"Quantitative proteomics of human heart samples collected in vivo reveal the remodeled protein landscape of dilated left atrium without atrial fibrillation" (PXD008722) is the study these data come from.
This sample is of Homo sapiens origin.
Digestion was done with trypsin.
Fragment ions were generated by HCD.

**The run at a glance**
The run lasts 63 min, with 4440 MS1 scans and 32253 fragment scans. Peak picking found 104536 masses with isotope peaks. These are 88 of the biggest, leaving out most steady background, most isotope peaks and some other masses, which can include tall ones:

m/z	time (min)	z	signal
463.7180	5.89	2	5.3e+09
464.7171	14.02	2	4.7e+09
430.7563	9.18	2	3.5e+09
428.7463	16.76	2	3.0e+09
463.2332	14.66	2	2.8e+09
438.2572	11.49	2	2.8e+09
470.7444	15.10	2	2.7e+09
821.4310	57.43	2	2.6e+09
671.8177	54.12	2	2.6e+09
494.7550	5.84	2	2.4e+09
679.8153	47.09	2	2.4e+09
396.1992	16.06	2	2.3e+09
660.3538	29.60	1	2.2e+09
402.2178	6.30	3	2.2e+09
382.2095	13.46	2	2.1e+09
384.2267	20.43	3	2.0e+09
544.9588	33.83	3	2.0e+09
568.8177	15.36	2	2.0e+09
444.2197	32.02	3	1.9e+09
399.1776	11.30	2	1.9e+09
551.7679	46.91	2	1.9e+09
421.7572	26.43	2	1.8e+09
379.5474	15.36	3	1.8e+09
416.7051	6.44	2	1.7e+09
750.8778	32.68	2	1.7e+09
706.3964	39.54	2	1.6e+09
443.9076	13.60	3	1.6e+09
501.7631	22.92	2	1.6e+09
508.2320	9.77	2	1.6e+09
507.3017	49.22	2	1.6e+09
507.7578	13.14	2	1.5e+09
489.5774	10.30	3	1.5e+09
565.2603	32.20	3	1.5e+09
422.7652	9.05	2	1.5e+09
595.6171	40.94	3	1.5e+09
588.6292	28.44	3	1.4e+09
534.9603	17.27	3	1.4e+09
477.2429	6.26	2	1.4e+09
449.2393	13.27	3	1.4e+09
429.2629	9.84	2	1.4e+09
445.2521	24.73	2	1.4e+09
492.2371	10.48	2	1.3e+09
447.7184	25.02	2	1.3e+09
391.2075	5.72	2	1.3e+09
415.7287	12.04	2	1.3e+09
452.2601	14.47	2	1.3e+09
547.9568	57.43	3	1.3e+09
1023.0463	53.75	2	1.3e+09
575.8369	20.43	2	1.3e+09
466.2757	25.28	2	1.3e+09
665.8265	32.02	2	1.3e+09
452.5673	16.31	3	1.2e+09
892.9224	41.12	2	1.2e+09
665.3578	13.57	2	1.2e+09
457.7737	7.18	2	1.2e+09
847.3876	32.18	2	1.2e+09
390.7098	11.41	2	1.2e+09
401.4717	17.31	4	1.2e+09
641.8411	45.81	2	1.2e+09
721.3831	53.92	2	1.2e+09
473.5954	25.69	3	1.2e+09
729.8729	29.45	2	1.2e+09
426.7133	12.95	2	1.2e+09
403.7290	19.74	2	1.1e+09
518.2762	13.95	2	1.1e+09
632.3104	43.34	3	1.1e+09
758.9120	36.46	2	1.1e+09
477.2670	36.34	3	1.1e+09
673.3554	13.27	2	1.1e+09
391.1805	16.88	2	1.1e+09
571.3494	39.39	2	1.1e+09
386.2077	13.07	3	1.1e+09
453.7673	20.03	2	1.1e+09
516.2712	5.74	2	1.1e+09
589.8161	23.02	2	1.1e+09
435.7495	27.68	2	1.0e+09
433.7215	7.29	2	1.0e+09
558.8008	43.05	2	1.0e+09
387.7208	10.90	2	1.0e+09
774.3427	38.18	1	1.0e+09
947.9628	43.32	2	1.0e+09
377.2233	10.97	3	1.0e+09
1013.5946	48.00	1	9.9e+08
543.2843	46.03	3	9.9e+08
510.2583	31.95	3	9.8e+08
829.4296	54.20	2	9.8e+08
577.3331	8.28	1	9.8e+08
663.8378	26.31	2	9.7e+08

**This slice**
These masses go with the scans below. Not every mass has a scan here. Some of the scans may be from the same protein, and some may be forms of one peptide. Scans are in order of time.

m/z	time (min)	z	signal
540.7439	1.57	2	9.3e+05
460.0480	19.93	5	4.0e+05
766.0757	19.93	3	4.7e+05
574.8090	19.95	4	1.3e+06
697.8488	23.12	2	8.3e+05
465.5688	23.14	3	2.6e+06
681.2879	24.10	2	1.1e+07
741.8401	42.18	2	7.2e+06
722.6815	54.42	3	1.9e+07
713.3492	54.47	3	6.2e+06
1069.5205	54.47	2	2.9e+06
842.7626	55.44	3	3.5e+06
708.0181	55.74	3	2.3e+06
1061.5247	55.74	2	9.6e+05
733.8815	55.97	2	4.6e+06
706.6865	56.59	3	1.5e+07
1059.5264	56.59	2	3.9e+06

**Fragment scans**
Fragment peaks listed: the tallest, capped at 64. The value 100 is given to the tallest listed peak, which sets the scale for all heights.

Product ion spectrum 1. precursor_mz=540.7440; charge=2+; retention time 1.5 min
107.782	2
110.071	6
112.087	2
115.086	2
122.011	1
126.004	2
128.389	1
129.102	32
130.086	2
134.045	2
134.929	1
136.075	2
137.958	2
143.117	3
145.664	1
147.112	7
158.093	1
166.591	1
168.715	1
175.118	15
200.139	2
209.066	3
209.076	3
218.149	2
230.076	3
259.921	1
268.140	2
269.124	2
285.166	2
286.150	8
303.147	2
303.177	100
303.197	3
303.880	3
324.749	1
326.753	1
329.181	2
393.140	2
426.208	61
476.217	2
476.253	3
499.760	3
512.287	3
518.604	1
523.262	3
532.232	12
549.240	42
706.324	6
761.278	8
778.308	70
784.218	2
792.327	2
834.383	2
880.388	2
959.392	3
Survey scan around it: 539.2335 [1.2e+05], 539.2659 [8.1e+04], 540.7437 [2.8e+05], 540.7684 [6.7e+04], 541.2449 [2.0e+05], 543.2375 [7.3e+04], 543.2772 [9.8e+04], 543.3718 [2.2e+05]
Match: NDYRNDQR, highly likely, 90%
From: TATA-binding protein-associated factor 2N (TAF15, Q92804)
Fragment annotation: y2+ = 303.18, b6+ = 778.31, y6++ = 426.21, b4+ = 549.24, y1+ = 175.12, p-NH3++ = 532.23, y2-NH3+ = 286.15, b6-NH3+ = 761.28, b2+ = 230.08, imm(Y) = 136.08, y6-NH3+ = 834.38, y2-H2O+ = 285.17, imm(R-NH3) = 112.09, b3+ = 393.14, y1-NH3+ = 158.09

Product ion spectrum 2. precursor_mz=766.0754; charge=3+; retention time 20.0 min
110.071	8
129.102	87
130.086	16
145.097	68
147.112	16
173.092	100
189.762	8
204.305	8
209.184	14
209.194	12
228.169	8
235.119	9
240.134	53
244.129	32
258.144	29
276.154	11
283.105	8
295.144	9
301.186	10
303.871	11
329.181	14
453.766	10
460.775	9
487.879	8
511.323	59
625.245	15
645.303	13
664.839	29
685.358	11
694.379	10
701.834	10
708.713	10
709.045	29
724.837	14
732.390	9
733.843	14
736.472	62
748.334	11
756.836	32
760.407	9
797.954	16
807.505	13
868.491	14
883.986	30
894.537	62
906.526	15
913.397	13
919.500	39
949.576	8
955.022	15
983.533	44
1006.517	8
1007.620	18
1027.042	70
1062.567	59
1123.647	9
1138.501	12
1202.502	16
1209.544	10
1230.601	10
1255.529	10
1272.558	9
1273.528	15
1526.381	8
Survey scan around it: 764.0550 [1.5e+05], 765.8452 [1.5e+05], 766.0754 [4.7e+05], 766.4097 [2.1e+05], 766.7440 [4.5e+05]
Match: TAASGAAGDKDTKDISAPKPGPLK, almost certain, 99%
From: Cytoskeleton-associated protein 5 (CKAP5, Q14008)
Fragment annotation: b2+ = 173.09, y1-H2O+ = 129.10, y21++ = 1027.04, a2+ = 145.10, y7+ = 736.47, y9+ = 894.54, y22++ = 1062.57, y5+ = 511.32, y20++ = 983.53, y18++ = 919.50, b3+ = 244.13, y17++ = 883.99, y10+ = 1007.62, y15++ = 797.95, y1-NH3+ = 130.09, y1+ = 147.11, y19++ = 955.02, y8+ = 807.51, b14++ = 645.30, y22+++ = 708.71, b15++ = 701.83, b14-NH3+ = 1272.56, p-NH3+++ = 760.41, y23+++ = 732.39

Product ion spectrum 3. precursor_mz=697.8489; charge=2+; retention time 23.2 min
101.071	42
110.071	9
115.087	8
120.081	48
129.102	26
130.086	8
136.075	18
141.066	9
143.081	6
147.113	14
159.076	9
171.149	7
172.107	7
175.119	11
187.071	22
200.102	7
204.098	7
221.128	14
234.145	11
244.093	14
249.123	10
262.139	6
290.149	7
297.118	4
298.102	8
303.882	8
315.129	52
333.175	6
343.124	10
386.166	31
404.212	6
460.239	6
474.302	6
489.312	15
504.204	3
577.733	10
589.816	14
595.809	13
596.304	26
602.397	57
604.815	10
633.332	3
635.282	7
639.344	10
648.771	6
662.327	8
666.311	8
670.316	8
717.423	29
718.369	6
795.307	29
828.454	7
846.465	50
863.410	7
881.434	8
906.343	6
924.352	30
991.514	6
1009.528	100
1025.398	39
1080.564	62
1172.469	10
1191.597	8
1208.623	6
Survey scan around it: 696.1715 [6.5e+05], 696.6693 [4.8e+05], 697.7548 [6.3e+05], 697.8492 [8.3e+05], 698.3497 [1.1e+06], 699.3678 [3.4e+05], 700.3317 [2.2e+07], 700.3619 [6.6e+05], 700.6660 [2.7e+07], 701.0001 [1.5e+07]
Match: ADQAYEDIRVSK, almost certain, 99%
From: Coronin-6 (CORO6, Q6QEF8)
Fragment annotation: y8+ = 1009.53, y9+ = 1080.56, y5+ = 602.40, b3+ = 315.13, y7+ = 846.47, imm(Q) = 101.07, b4+ = 386.17, y6+ = 717.42, y10-NH3++ = 596.30, y1-H2O+ = 129.10, b2+ = 187.07, imm(Y) = 136.08, y4+ = 489.31, DQ internal = 244.09, y1+ = 147.11, y10-H2O++ = 595.81, y2+ = 234.15, y10++ = 604.82, a2+ = 159.08, y1-NH3+ = 130.09, y10-NH3+ = 1191.60, b3-NH3+ = 298.10, y11++ = 662.33, y7-H2O+ = 828.45, QA-CO internal = 172.11, QA internal = 200.10, y10+ = 1208.62, y8-H2O+ = 991.51, b3-H2O+ = 297.12

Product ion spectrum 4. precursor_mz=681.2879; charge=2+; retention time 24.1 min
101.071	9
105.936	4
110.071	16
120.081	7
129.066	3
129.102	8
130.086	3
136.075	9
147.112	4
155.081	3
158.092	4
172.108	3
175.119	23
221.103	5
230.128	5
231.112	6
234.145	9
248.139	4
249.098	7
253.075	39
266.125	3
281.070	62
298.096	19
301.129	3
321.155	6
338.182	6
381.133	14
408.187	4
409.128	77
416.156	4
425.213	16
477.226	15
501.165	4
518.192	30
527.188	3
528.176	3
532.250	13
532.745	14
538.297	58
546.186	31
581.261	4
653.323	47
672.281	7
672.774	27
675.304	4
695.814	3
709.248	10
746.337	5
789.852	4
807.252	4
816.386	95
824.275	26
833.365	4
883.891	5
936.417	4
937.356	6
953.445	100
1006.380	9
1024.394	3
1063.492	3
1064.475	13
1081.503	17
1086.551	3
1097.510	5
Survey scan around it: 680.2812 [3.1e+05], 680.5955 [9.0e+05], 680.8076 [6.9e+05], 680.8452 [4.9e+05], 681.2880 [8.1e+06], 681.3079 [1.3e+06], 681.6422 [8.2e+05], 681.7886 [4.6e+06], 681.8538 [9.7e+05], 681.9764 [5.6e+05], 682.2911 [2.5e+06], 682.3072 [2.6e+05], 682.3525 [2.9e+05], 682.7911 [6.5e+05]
Match: C(pyrocam)HQHYDLSYR, more likely than not, 75%
From: Myomesin-1 (MYOM1, P52179), if the peptide is right
Fragment annotation: y7+ = 953.45, y6+ = 816.39, b3+ = 409.13, b2+ = 281.07, y4+ = 538.30, y5+ = 653.32, a2+ = 253.08, b4+ = 546.19, a4+ = 518.19, p-NH3++ = 672.77, b6+ = 824.28, y1+ = 175.12, y8+ = 1081.50, imm(H) = 110.07, y3+ = 425.21, y7++ = 477.23, a3+ = 381.13, y8-NH3++ = 532.75, y8-H2O++ = 532.25, y8-NH3+ = 1064.48, b5+ = 709.25, b8-H2O+ = 1006.38, imm(Q) = 101.07, imm(Y) = 136.08, p-H2O++ = 672.28, b7+ = 937.36, y2-NH3+ = 321.16, y2+ = 338.18, y1-NH3+ = 158.09, y7-NH3+ = 936.42, HYD internal = 416.16, b6-NH3+ = 807.25, y3-NH3+ = 408.19, b8+ = 1024.39, HY internal = 301.13, b4-H2O+ = 528.18, y8-H2O+ = 1063.49, HQ internal = 266.13

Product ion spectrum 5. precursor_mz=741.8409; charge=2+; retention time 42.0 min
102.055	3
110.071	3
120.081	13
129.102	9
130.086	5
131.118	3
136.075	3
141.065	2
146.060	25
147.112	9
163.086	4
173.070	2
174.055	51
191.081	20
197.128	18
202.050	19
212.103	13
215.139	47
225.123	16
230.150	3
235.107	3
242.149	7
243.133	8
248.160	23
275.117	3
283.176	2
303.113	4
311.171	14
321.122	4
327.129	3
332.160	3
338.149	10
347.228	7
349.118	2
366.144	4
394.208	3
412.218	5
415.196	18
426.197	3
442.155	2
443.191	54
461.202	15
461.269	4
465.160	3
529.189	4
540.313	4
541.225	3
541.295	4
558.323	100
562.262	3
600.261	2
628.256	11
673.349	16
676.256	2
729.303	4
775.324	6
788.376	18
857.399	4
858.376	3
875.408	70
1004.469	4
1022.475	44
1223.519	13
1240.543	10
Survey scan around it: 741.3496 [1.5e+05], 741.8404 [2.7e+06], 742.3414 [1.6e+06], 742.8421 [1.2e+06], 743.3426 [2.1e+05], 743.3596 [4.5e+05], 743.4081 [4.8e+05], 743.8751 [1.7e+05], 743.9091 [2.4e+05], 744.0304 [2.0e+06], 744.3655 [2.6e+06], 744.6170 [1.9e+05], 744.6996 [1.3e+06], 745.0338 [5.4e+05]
Match: ELW(diox)FSDDPNVTK, highly likely, 90%
From: Apoptosis-inducing factor 1, mitochondrial (AIFM1, O95831)
Fragment annotation: y5+ = 558.32, y8+ = 875.41, b3-H2O+ = 443.19, a2+ = 215.14, y9+ = 1022.48, y2+ = 248.16, y7+ = 788.38, b2-H2O+ = 225.12, y6+ = 673.35, b3+ = 461.20, PNV internal = 311.17, PN internal = 212.10, imm(F) = 120.08, y10-NH3+ = 1223.52, W(diox)F-CO internal = 338.15, y10+ = 1240.54, y1+ = 147.11, y1-H2O+ = 129.10, b2+ = 243.13, y3+ = 347.23, PNVT internal = 412.22, y1-NH3+ = 130.09, y5-NH3+ = 541.30, y5-H2O+ = 540.31, W(diox)F internal = 366.14, y4+ = 461.27, y9-H2O+ = 1004.47, y8-H2O+ = 857.40, a1+ = 102.06, LW(diox) internal = 332.16, DPNV internal = 426.20, DPN internal = 327.13, FSDD internal = 465.16, FS internal = 235.11, y2-H2O+ = 230.15, y8-NH3+ = 858.38, DDPN internal = 442.16

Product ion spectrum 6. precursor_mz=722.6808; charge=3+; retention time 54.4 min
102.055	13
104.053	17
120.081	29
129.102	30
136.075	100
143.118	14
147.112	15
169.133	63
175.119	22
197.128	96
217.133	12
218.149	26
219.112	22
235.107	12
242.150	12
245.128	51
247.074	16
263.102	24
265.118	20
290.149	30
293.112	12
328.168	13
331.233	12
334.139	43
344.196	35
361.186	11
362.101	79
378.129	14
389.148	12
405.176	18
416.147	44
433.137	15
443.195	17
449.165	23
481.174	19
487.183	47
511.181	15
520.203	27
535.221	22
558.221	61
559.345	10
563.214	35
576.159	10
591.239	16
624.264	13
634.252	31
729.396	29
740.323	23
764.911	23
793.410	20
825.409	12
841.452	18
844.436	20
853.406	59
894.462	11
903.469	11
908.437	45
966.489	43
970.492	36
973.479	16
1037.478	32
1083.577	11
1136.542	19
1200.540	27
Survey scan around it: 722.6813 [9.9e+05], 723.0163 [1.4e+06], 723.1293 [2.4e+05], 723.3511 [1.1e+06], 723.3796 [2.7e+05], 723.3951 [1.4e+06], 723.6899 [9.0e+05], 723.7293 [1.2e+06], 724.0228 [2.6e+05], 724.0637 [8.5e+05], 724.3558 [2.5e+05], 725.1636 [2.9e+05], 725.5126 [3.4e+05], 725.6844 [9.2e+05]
Match: TKYW(diox)ELIYEDSM(ox)DLIAK, more likely than not, 80%
From: Citrate synthase, mitochondrial (CS, O75390), if the peptide is right
Fragment annotation: imm(Y) = 136.08, b6+ = 853.41, y8+ = 908.44, b7+ = 966.49, y9+ = 1037.48, y1-H2O+ = 129.10, y10+ = 1200.54, y2+ = 218.15, b5+ = 740.32, y8-CH4SO+ = 844.44, y7+ = 793.41, y10-CH4SO+ = 1136.54, imm(M) = 104.05, y9-CH4SO+ = 973.48, y1+ = 147.11, YW(diox)E internal = 511.18, imm(E) = 102.06, YW(diox)EL internal = 624.26, y3+ = 331.23, a6+ = 825.41, y5+ = 559.35

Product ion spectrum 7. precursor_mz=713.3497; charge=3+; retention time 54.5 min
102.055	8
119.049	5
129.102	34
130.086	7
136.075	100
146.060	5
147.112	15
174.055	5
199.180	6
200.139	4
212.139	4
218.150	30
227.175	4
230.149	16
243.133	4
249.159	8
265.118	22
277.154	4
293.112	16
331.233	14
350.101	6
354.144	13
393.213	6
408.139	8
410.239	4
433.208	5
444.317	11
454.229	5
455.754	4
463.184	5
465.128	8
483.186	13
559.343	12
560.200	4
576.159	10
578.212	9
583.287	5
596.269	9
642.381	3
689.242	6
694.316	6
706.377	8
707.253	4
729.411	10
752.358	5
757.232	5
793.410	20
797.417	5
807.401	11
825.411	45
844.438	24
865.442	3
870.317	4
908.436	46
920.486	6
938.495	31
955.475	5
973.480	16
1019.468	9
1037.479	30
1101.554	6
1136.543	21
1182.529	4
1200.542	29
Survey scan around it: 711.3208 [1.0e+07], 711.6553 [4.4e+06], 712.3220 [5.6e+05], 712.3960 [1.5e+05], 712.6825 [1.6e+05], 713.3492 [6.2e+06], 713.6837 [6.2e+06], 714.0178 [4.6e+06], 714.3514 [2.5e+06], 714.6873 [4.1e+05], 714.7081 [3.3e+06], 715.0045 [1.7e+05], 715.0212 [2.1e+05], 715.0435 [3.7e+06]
Match: TKYW(kyn)ELIYEDSM(ox)DLIAK, highly likely, 90%
From: Citrate synthase, mitochondrial (CS, O75390)
Fragment annotation: imm(Y) = 136.08, y8+ = 908.44, b6+ = 825.41, y1-H2O+ = 129.10, b7+ = 938.50, y9+ = 1037.48, y2+ = 218.15, y10+ = 1200.54, y8-CH4SO+ = 844.44, YE-CO internal = 265.12, y10-CH4SO+ = 1136.54, y7+ = 793.41, y9-CH4SO+ = 973.48, b2+ = 230.15, YE internal = 293.11, y1+ = 147.11, y3+ = 331.23, YW(kyn) internal = 354.14, YW(kyn)E internal = 483.19, y5+ = 559.34, b6-H2O+ = 807.40, y4+ = 444.32, y7-CH4SO+ = 729.41, y9-H2O+ = 1019.47, YW(kyn)EL internal = 596.27, IY-CO internal = 249.16, y6+ = 706.38, DSM(ox)D internal = 465.13, imm(E) = 102.06, YED internal = 408.14, y1-NH3+ = 130.09, LI-CO internal = 199.18, b7-H2O+ = 920.49, b5-H2O+ = 694.32, b8+ = 1101.55, DSM(ox) internal = 350.10, b3+ = 393.21, b4+ = 583.29, a6+ = 797.42, SM(ox)DL internal = 463.18, W(kyn)EL internal = 433.21, EL internal = 243.13, IY internal = 277.15, b2-H2O+ = 212.14, LI internal = 227.18, y10-H2O+ = 1182.53, y2-H2O+ = 200.14, y6-CH4SO+ = 642.38

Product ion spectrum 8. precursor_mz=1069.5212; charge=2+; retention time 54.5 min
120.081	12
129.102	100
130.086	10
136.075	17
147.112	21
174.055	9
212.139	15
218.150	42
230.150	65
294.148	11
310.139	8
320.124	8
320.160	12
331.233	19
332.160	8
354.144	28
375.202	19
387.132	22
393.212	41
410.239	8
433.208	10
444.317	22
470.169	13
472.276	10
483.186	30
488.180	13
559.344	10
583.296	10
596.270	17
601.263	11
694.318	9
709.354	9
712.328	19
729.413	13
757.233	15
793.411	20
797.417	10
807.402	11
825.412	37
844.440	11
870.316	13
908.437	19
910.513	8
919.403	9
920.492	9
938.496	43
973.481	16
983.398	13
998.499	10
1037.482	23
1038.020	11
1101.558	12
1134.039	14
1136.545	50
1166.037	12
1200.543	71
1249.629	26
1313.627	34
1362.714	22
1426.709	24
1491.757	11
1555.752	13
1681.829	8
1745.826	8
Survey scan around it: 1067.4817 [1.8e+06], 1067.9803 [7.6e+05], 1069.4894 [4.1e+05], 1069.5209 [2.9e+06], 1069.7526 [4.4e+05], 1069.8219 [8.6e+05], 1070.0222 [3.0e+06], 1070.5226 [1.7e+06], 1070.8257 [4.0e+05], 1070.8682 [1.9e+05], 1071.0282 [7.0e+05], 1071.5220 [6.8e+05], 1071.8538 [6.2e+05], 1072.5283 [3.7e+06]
Same neutral mass as scan 7, in a different charge state and at about the same time. Recurring here: that scan's y2+, y3+, y4+, y5+, y7+, y8+, y9+ and y10+.
Match: TKYW(kyn)ELIYEDSM(ox)DLIAK, highly likely, 90%
From: Citrate synthase, mitochondrial (CS, O75390)
Fragment annotation: y1-H2O+ = 129.10, y10+ = 1200.54, b2+ = 230.15, y10-CH4SO+ = 1136.55, b7+ = 938.50, y2+ = 218.15, b3+ = 393.21, b6+ = 825.41, y11+ = 1313.63, YW(kyn)E internal = 483.19, YW(kyn) internal = 354.14, y11-CH4SO+ = 1249.63, y12+ = 1426.71, y9+ = 1037.48, y4+ = 444.32, y12-CH4SO+ = 1362.71, y1+ = 147.11, y7+ = 793.41, b3-H2O+ = 375.20, b5+ = 712.33, y8+ = 908.44, y3+ = 331.23, imm(Y) = 136.08, YW(kyn)EL internal = 596.27, y9-CH4SO+ = 973.48, b2-H2O+ = 212.14, y13+ = 1555.75, y7-CH4SO+ = 729.41, b8+ = 1101.56, b6-H2O+ = 807.40, y8-CH4SO+ = 844.44, y13-CH4SO+ = 1491.76, y1-NH3+ = 130.09, a6+ = 797.42, y5+ = 559.34, W(kyn)EL internal = 433.21, b5-H2O+ = 694.32, b7-H2O+ = 920.49, y14-CH4SO+ = 1681.83, W(kyn)E internal = 320.12, y14+ = 1745.83

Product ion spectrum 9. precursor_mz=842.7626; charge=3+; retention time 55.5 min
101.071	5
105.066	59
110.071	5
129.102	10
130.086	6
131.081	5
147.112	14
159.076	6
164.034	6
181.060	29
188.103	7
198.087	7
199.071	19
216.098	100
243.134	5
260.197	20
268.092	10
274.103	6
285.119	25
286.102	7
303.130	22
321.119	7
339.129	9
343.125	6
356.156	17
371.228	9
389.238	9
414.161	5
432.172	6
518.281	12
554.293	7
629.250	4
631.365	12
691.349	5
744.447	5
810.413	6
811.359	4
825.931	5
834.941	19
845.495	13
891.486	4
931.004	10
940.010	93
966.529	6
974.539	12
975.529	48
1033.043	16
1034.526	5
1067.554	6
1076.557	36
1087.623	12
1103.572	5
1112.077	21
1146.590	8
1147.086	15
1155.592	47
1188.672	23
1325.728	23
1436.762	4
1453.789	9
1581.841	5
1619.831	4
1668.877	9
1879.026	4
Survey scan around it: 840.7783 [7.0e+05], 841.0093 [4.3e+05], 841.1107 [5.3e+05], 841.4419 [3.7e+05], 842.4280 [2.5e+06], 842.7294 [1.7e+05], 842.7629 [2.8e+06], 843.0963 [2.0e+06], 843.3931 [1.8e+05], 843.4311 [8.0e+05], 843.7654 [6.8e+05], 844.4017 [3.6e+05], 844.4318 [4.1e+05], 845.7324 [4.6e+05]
Match: SQSASDAPLSQQHTLETLLEEIK via the M+1 peak, almost certain, 99%
From: Coronin-6 (CORO6, Q6QEF8)
Fragment annotation: b2+ = 216.10, y16++ = 940.01, y17++ = 975.53, y21++ = 1155.59, y19++ = 1076.56, b3-H2O+ = 285.12, y11+ = 1325.73, y10+ = 1188.67, b3+ = 303.13, y20++ = 1112.08, y2+ = 260.20, b2-NH3+ = 199.07, y14++ = 834.94, b4-H2O+ = 356.16, y18++ = 1033.04, y21-NH3++ = 1147.09, y1+ = 147.11, y7+ = 845.50, y5+ = 631.37, y4+ = 518.28, y8+ = 974.54, y9+ = 1087.62, y16-H2O++ = 931.00, y1-H2O+ = 129.10, y14+ = 1668.88, y3+ = 389.24, y3-H2O+ = 371.23, y12+ = 1453.79, y21-H2O++ = 1146.59, b3-NH3+ = 286.10, PLSQQ internal = 554.29, a2+ = 188.10, b2-H2O+ = 198.09, SA internal = 159.08, ASD internal = 274.10, y19-H2O++ = 1067.55, y17-H2O++ = 966.53, y1-NH3+ = 130.09, y6+ = 744.45, PLSQQH internal = 691.35, imm(Q) = 101.07, y20-NH3++ = 1103.57, y13+ = 1581.84, SA-CO internal = 131.08, LE internal = 243.13, imm(H) = 110.07, y14-H2O++ = 825.93, y16+ = 1879.03, y12-NH3+ = 1436.76, y15++ = 891.49, b7-H2O+ = 629.25

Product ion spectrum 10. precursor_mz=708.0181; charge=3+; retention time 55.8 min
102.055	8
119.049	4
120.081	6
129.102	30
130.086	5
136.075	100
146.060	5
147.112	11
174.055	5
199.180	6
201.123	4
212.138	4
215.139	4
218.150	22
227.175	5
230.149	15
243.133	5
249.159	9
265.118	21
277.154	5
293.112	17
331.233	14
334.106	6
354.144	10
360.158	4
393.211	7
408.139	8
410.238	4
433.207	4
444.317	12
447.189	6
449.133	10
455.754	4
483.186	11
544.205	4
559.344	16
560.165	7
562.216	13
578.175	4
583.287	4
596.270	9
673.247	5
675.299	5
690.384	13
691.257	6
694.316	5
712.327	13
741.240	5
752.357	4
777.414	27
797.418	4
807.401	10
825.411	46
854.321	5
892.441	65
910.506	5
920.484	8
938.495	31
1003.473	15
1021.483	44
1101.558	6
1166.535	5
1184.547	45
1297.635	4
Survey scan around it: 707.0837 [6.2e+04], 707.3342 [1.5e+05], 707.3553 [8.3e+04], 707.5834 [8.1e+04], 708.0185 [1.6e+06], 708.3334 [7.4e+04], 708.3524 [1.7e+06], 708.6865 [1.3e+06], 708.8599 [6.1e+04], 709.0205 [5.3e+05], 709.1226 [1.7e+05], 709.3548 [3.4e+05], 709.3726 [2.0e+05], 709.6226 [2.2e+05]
Relative to scan 7, this peptide measures about 15.99 Da lighter. Recurring here: that scan's b6+, b7+, b8+, y1+, y2+, y3+, y4+ and y5+. Moved by the same mass: that scan's y6+ to 690.38, y7+ to 777.41, y8+ to 892.44, y9+ to 1021.48, y10+ to 1184.55.
Match: TKYW(kyn)ELIYEDSMDLIAK, highly likely, 90%
From: Citrate synthase, mitochondrial (CS, O75390)
Fragment annotation: imm(Y) = 136.08, y8+ = 892.44, b6+ = 825.41, y10+ = 1184.55, y9+ = 1021.48, b7+ = 938.50, y1-H2O+ = 129.10, y7+ = 777.41, y2+ = 218.15, YE-CO internal = 265.12, YE internal = 293.11, y5+ = 559.34, b2+ = 230.15, y9-H2O+ = 1003.47, y3+ = 331.23, b5+ = 712.33, y6+ = 690.38, y4+ = 444.32, y1+ = 147.11, YW(kyn)E internal = 483.19, YW(kyn) internal = 354.14, b6-H2O+ = 807.40, DSMD internal = 449.13, IY-CO internal = 249.16, YW(kyn)EL internal = 596.27, YED internal = 408.14, imm(E) = 102.06, b7-H2O+ = 920.48, b3+ = 393.21, DSM internal = 334.11, SMDL internal = 447.19, LI-CO internal = 199.18, b8+ = 1101.56, b5-H2O+ = 694.32, y10-H2O+ = 1166.54, IY internal = 277.15, y1-NH3+ = 130.09, EL internal = 243.13, LI internal = 227.18, a7+ = 910.51, b2-H2O+ = 212.14, MDL internal = 360.16, y2-NH3+ = 201.12, a6+ = 797.42, y11+ = 1297.64, W(kyn)EL internal = 433.21, EL-CO internal = 215.14, b4+ = 583.29

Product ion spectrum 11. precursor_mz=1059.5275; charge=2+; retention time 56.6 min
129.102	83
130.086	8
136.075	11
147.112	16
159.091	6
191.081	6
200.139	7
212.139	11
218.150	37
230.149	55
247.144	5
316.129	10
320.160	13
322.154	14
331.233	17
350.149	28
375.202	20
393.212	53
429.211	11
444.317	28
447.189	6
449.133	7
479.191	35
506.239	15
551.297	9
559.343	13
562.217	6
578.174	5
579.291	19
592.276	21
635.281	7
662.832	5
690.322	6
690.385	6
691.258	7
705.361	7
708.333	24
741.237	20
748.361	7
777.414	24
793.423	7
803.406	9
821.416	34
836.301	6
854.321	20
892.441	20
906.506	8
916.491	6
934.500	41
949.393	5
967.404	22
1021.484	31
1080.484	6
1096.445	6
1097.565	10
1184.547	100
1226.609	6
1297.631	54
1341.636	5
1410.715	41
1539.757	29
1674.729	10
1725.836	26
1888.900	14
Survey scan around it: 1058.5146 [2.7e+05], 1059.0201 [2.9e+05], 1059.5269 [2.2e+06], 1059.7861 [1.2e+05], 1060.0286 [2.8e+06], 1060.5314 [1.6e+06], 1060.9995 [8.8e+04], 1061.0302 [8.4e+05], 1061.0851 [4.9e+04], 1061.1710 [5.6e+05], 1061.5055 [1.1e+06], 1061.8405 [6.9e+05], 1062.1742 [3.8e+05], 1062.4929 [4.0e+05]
Against scan 10, this peptide measures about 3.99 Da lighter. Recurring here: that scan's y4+, y5+, y6+, y7+, y8+, y9+, y10+ and y11+. Moved by the same mass: that scan's b4+ to 579.29, b5+ to 708.33, b6+ to 821.42, b7+ to 934.50, b8+ to 1097.57.
Match: TKYWELIYEDSMDLIAK, almost certain, 99%
From: Citrate synthase, mitochondrial (CS, O75390)
Fragment annotation: y10+ = 1184.55, y1-H2O+ = 129.10, b2+ = 230.15, y11+ = 1297.63, b3+ = 393.21, b7+ = 934.50, y12+ = 1410.72, y2+ = 218.15, YWE internal = 479.19, b6+ = 821.42, y9+ = 1021.48, y13+ = 1539.76, y4+ = 444.32, YW internal = 350.15, y14+ = 1725.84, b5+ = 708.33, y7+ = 777.41, YWEL internal = 592.28, y8+ = 892.44, b3-H2O+ = 375.20, b4+ = 579.29, y3+ = 331.23, y1+ = 147.11, y15+ = 1888.90, YW-CO internal = 322.15, y5+ = 559.34, imm(Y) = 136.08, b2-H2O+ = 212.14, WEL internal = 429.21, WE internal = 316.13, b13+ = 1674.73, b8+ = 1097.57, a4+ = 551.30, b6-H2O+ = 803.41, y1-NH3+ = 130.09, a7+ = 906.51, a6+ = 793.42, DSMD internal = 449.13, y2-H2O+ = 200.14, b5-H2O+ = 690.32, y6+ = 690.39, SMDL internal = 447.19, b7-H2O+ = 916.49, b9+ = 1226.61, imm(W) = 159.09, b10+ = 1341.64

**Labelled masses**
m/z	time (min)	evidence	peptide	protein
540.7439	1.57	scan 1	NDYRNDQR	TAF15
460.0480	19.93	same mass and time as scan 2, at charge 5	TAASGAAGDKDTKDISAPKPGPLK	CKAP5
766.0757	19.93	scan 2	TAASGAAGDKDTKDISAPKPGPLK	CKAP5
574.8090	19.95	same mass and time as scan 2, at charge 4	TAASGAAGDKDTKDISAPKPGPLK	CKAP5
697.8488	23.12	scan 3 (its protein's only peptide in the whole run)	ADQAYEDIRVSK	CORO6 (rests on one peptide)
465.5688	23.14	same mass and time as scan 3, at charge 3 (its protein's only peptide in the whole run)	ADQAYEDIRVSK	CORO6 (rests on one peptide)
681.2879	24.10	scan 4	C(pyrocam)HQHYDLSYR (uncertain)	MYOM1, if the peptide is right
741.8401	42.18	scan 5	ELW(diox)FSDDPNVTK	AIFM1
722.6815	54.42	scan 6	TKYW(diox)ELIYEDSM(ox)DLIAK (uncertain)	CS, if the peptide is right
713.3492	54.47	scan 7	TKYW(kyn)ELIYEDSM(ox)DLIAK	CS
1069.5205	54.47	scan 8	TKYW(kyn)ELIYEDSM(ox)DLIAK	CS
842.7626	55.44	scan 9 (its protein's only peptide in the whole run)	SQSASDAPLSQQHTLETLLEEIK via the M+1 peak	CORO6 (rests on one peptide)
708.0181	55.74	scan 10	TKYW(kyn)ELIYEDSMDLIAK	CS
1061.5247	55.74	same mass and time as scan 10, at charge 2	TKYW(kyn)ELIYEDSMDLIAK	CS
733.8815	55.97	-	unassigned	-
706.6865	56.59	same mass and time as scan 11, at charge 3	TKYWELIYEDSMDLIAK	CS
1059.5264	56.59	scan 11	TKYWELIYEDSMDLIAK	CS

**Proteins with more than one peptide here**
- Scans 3 and 9: 2 peptides of Coronin-6 (CORO6, Q6QEF8). These scans cover residues 21-32 and 422-444 of its 472 residues.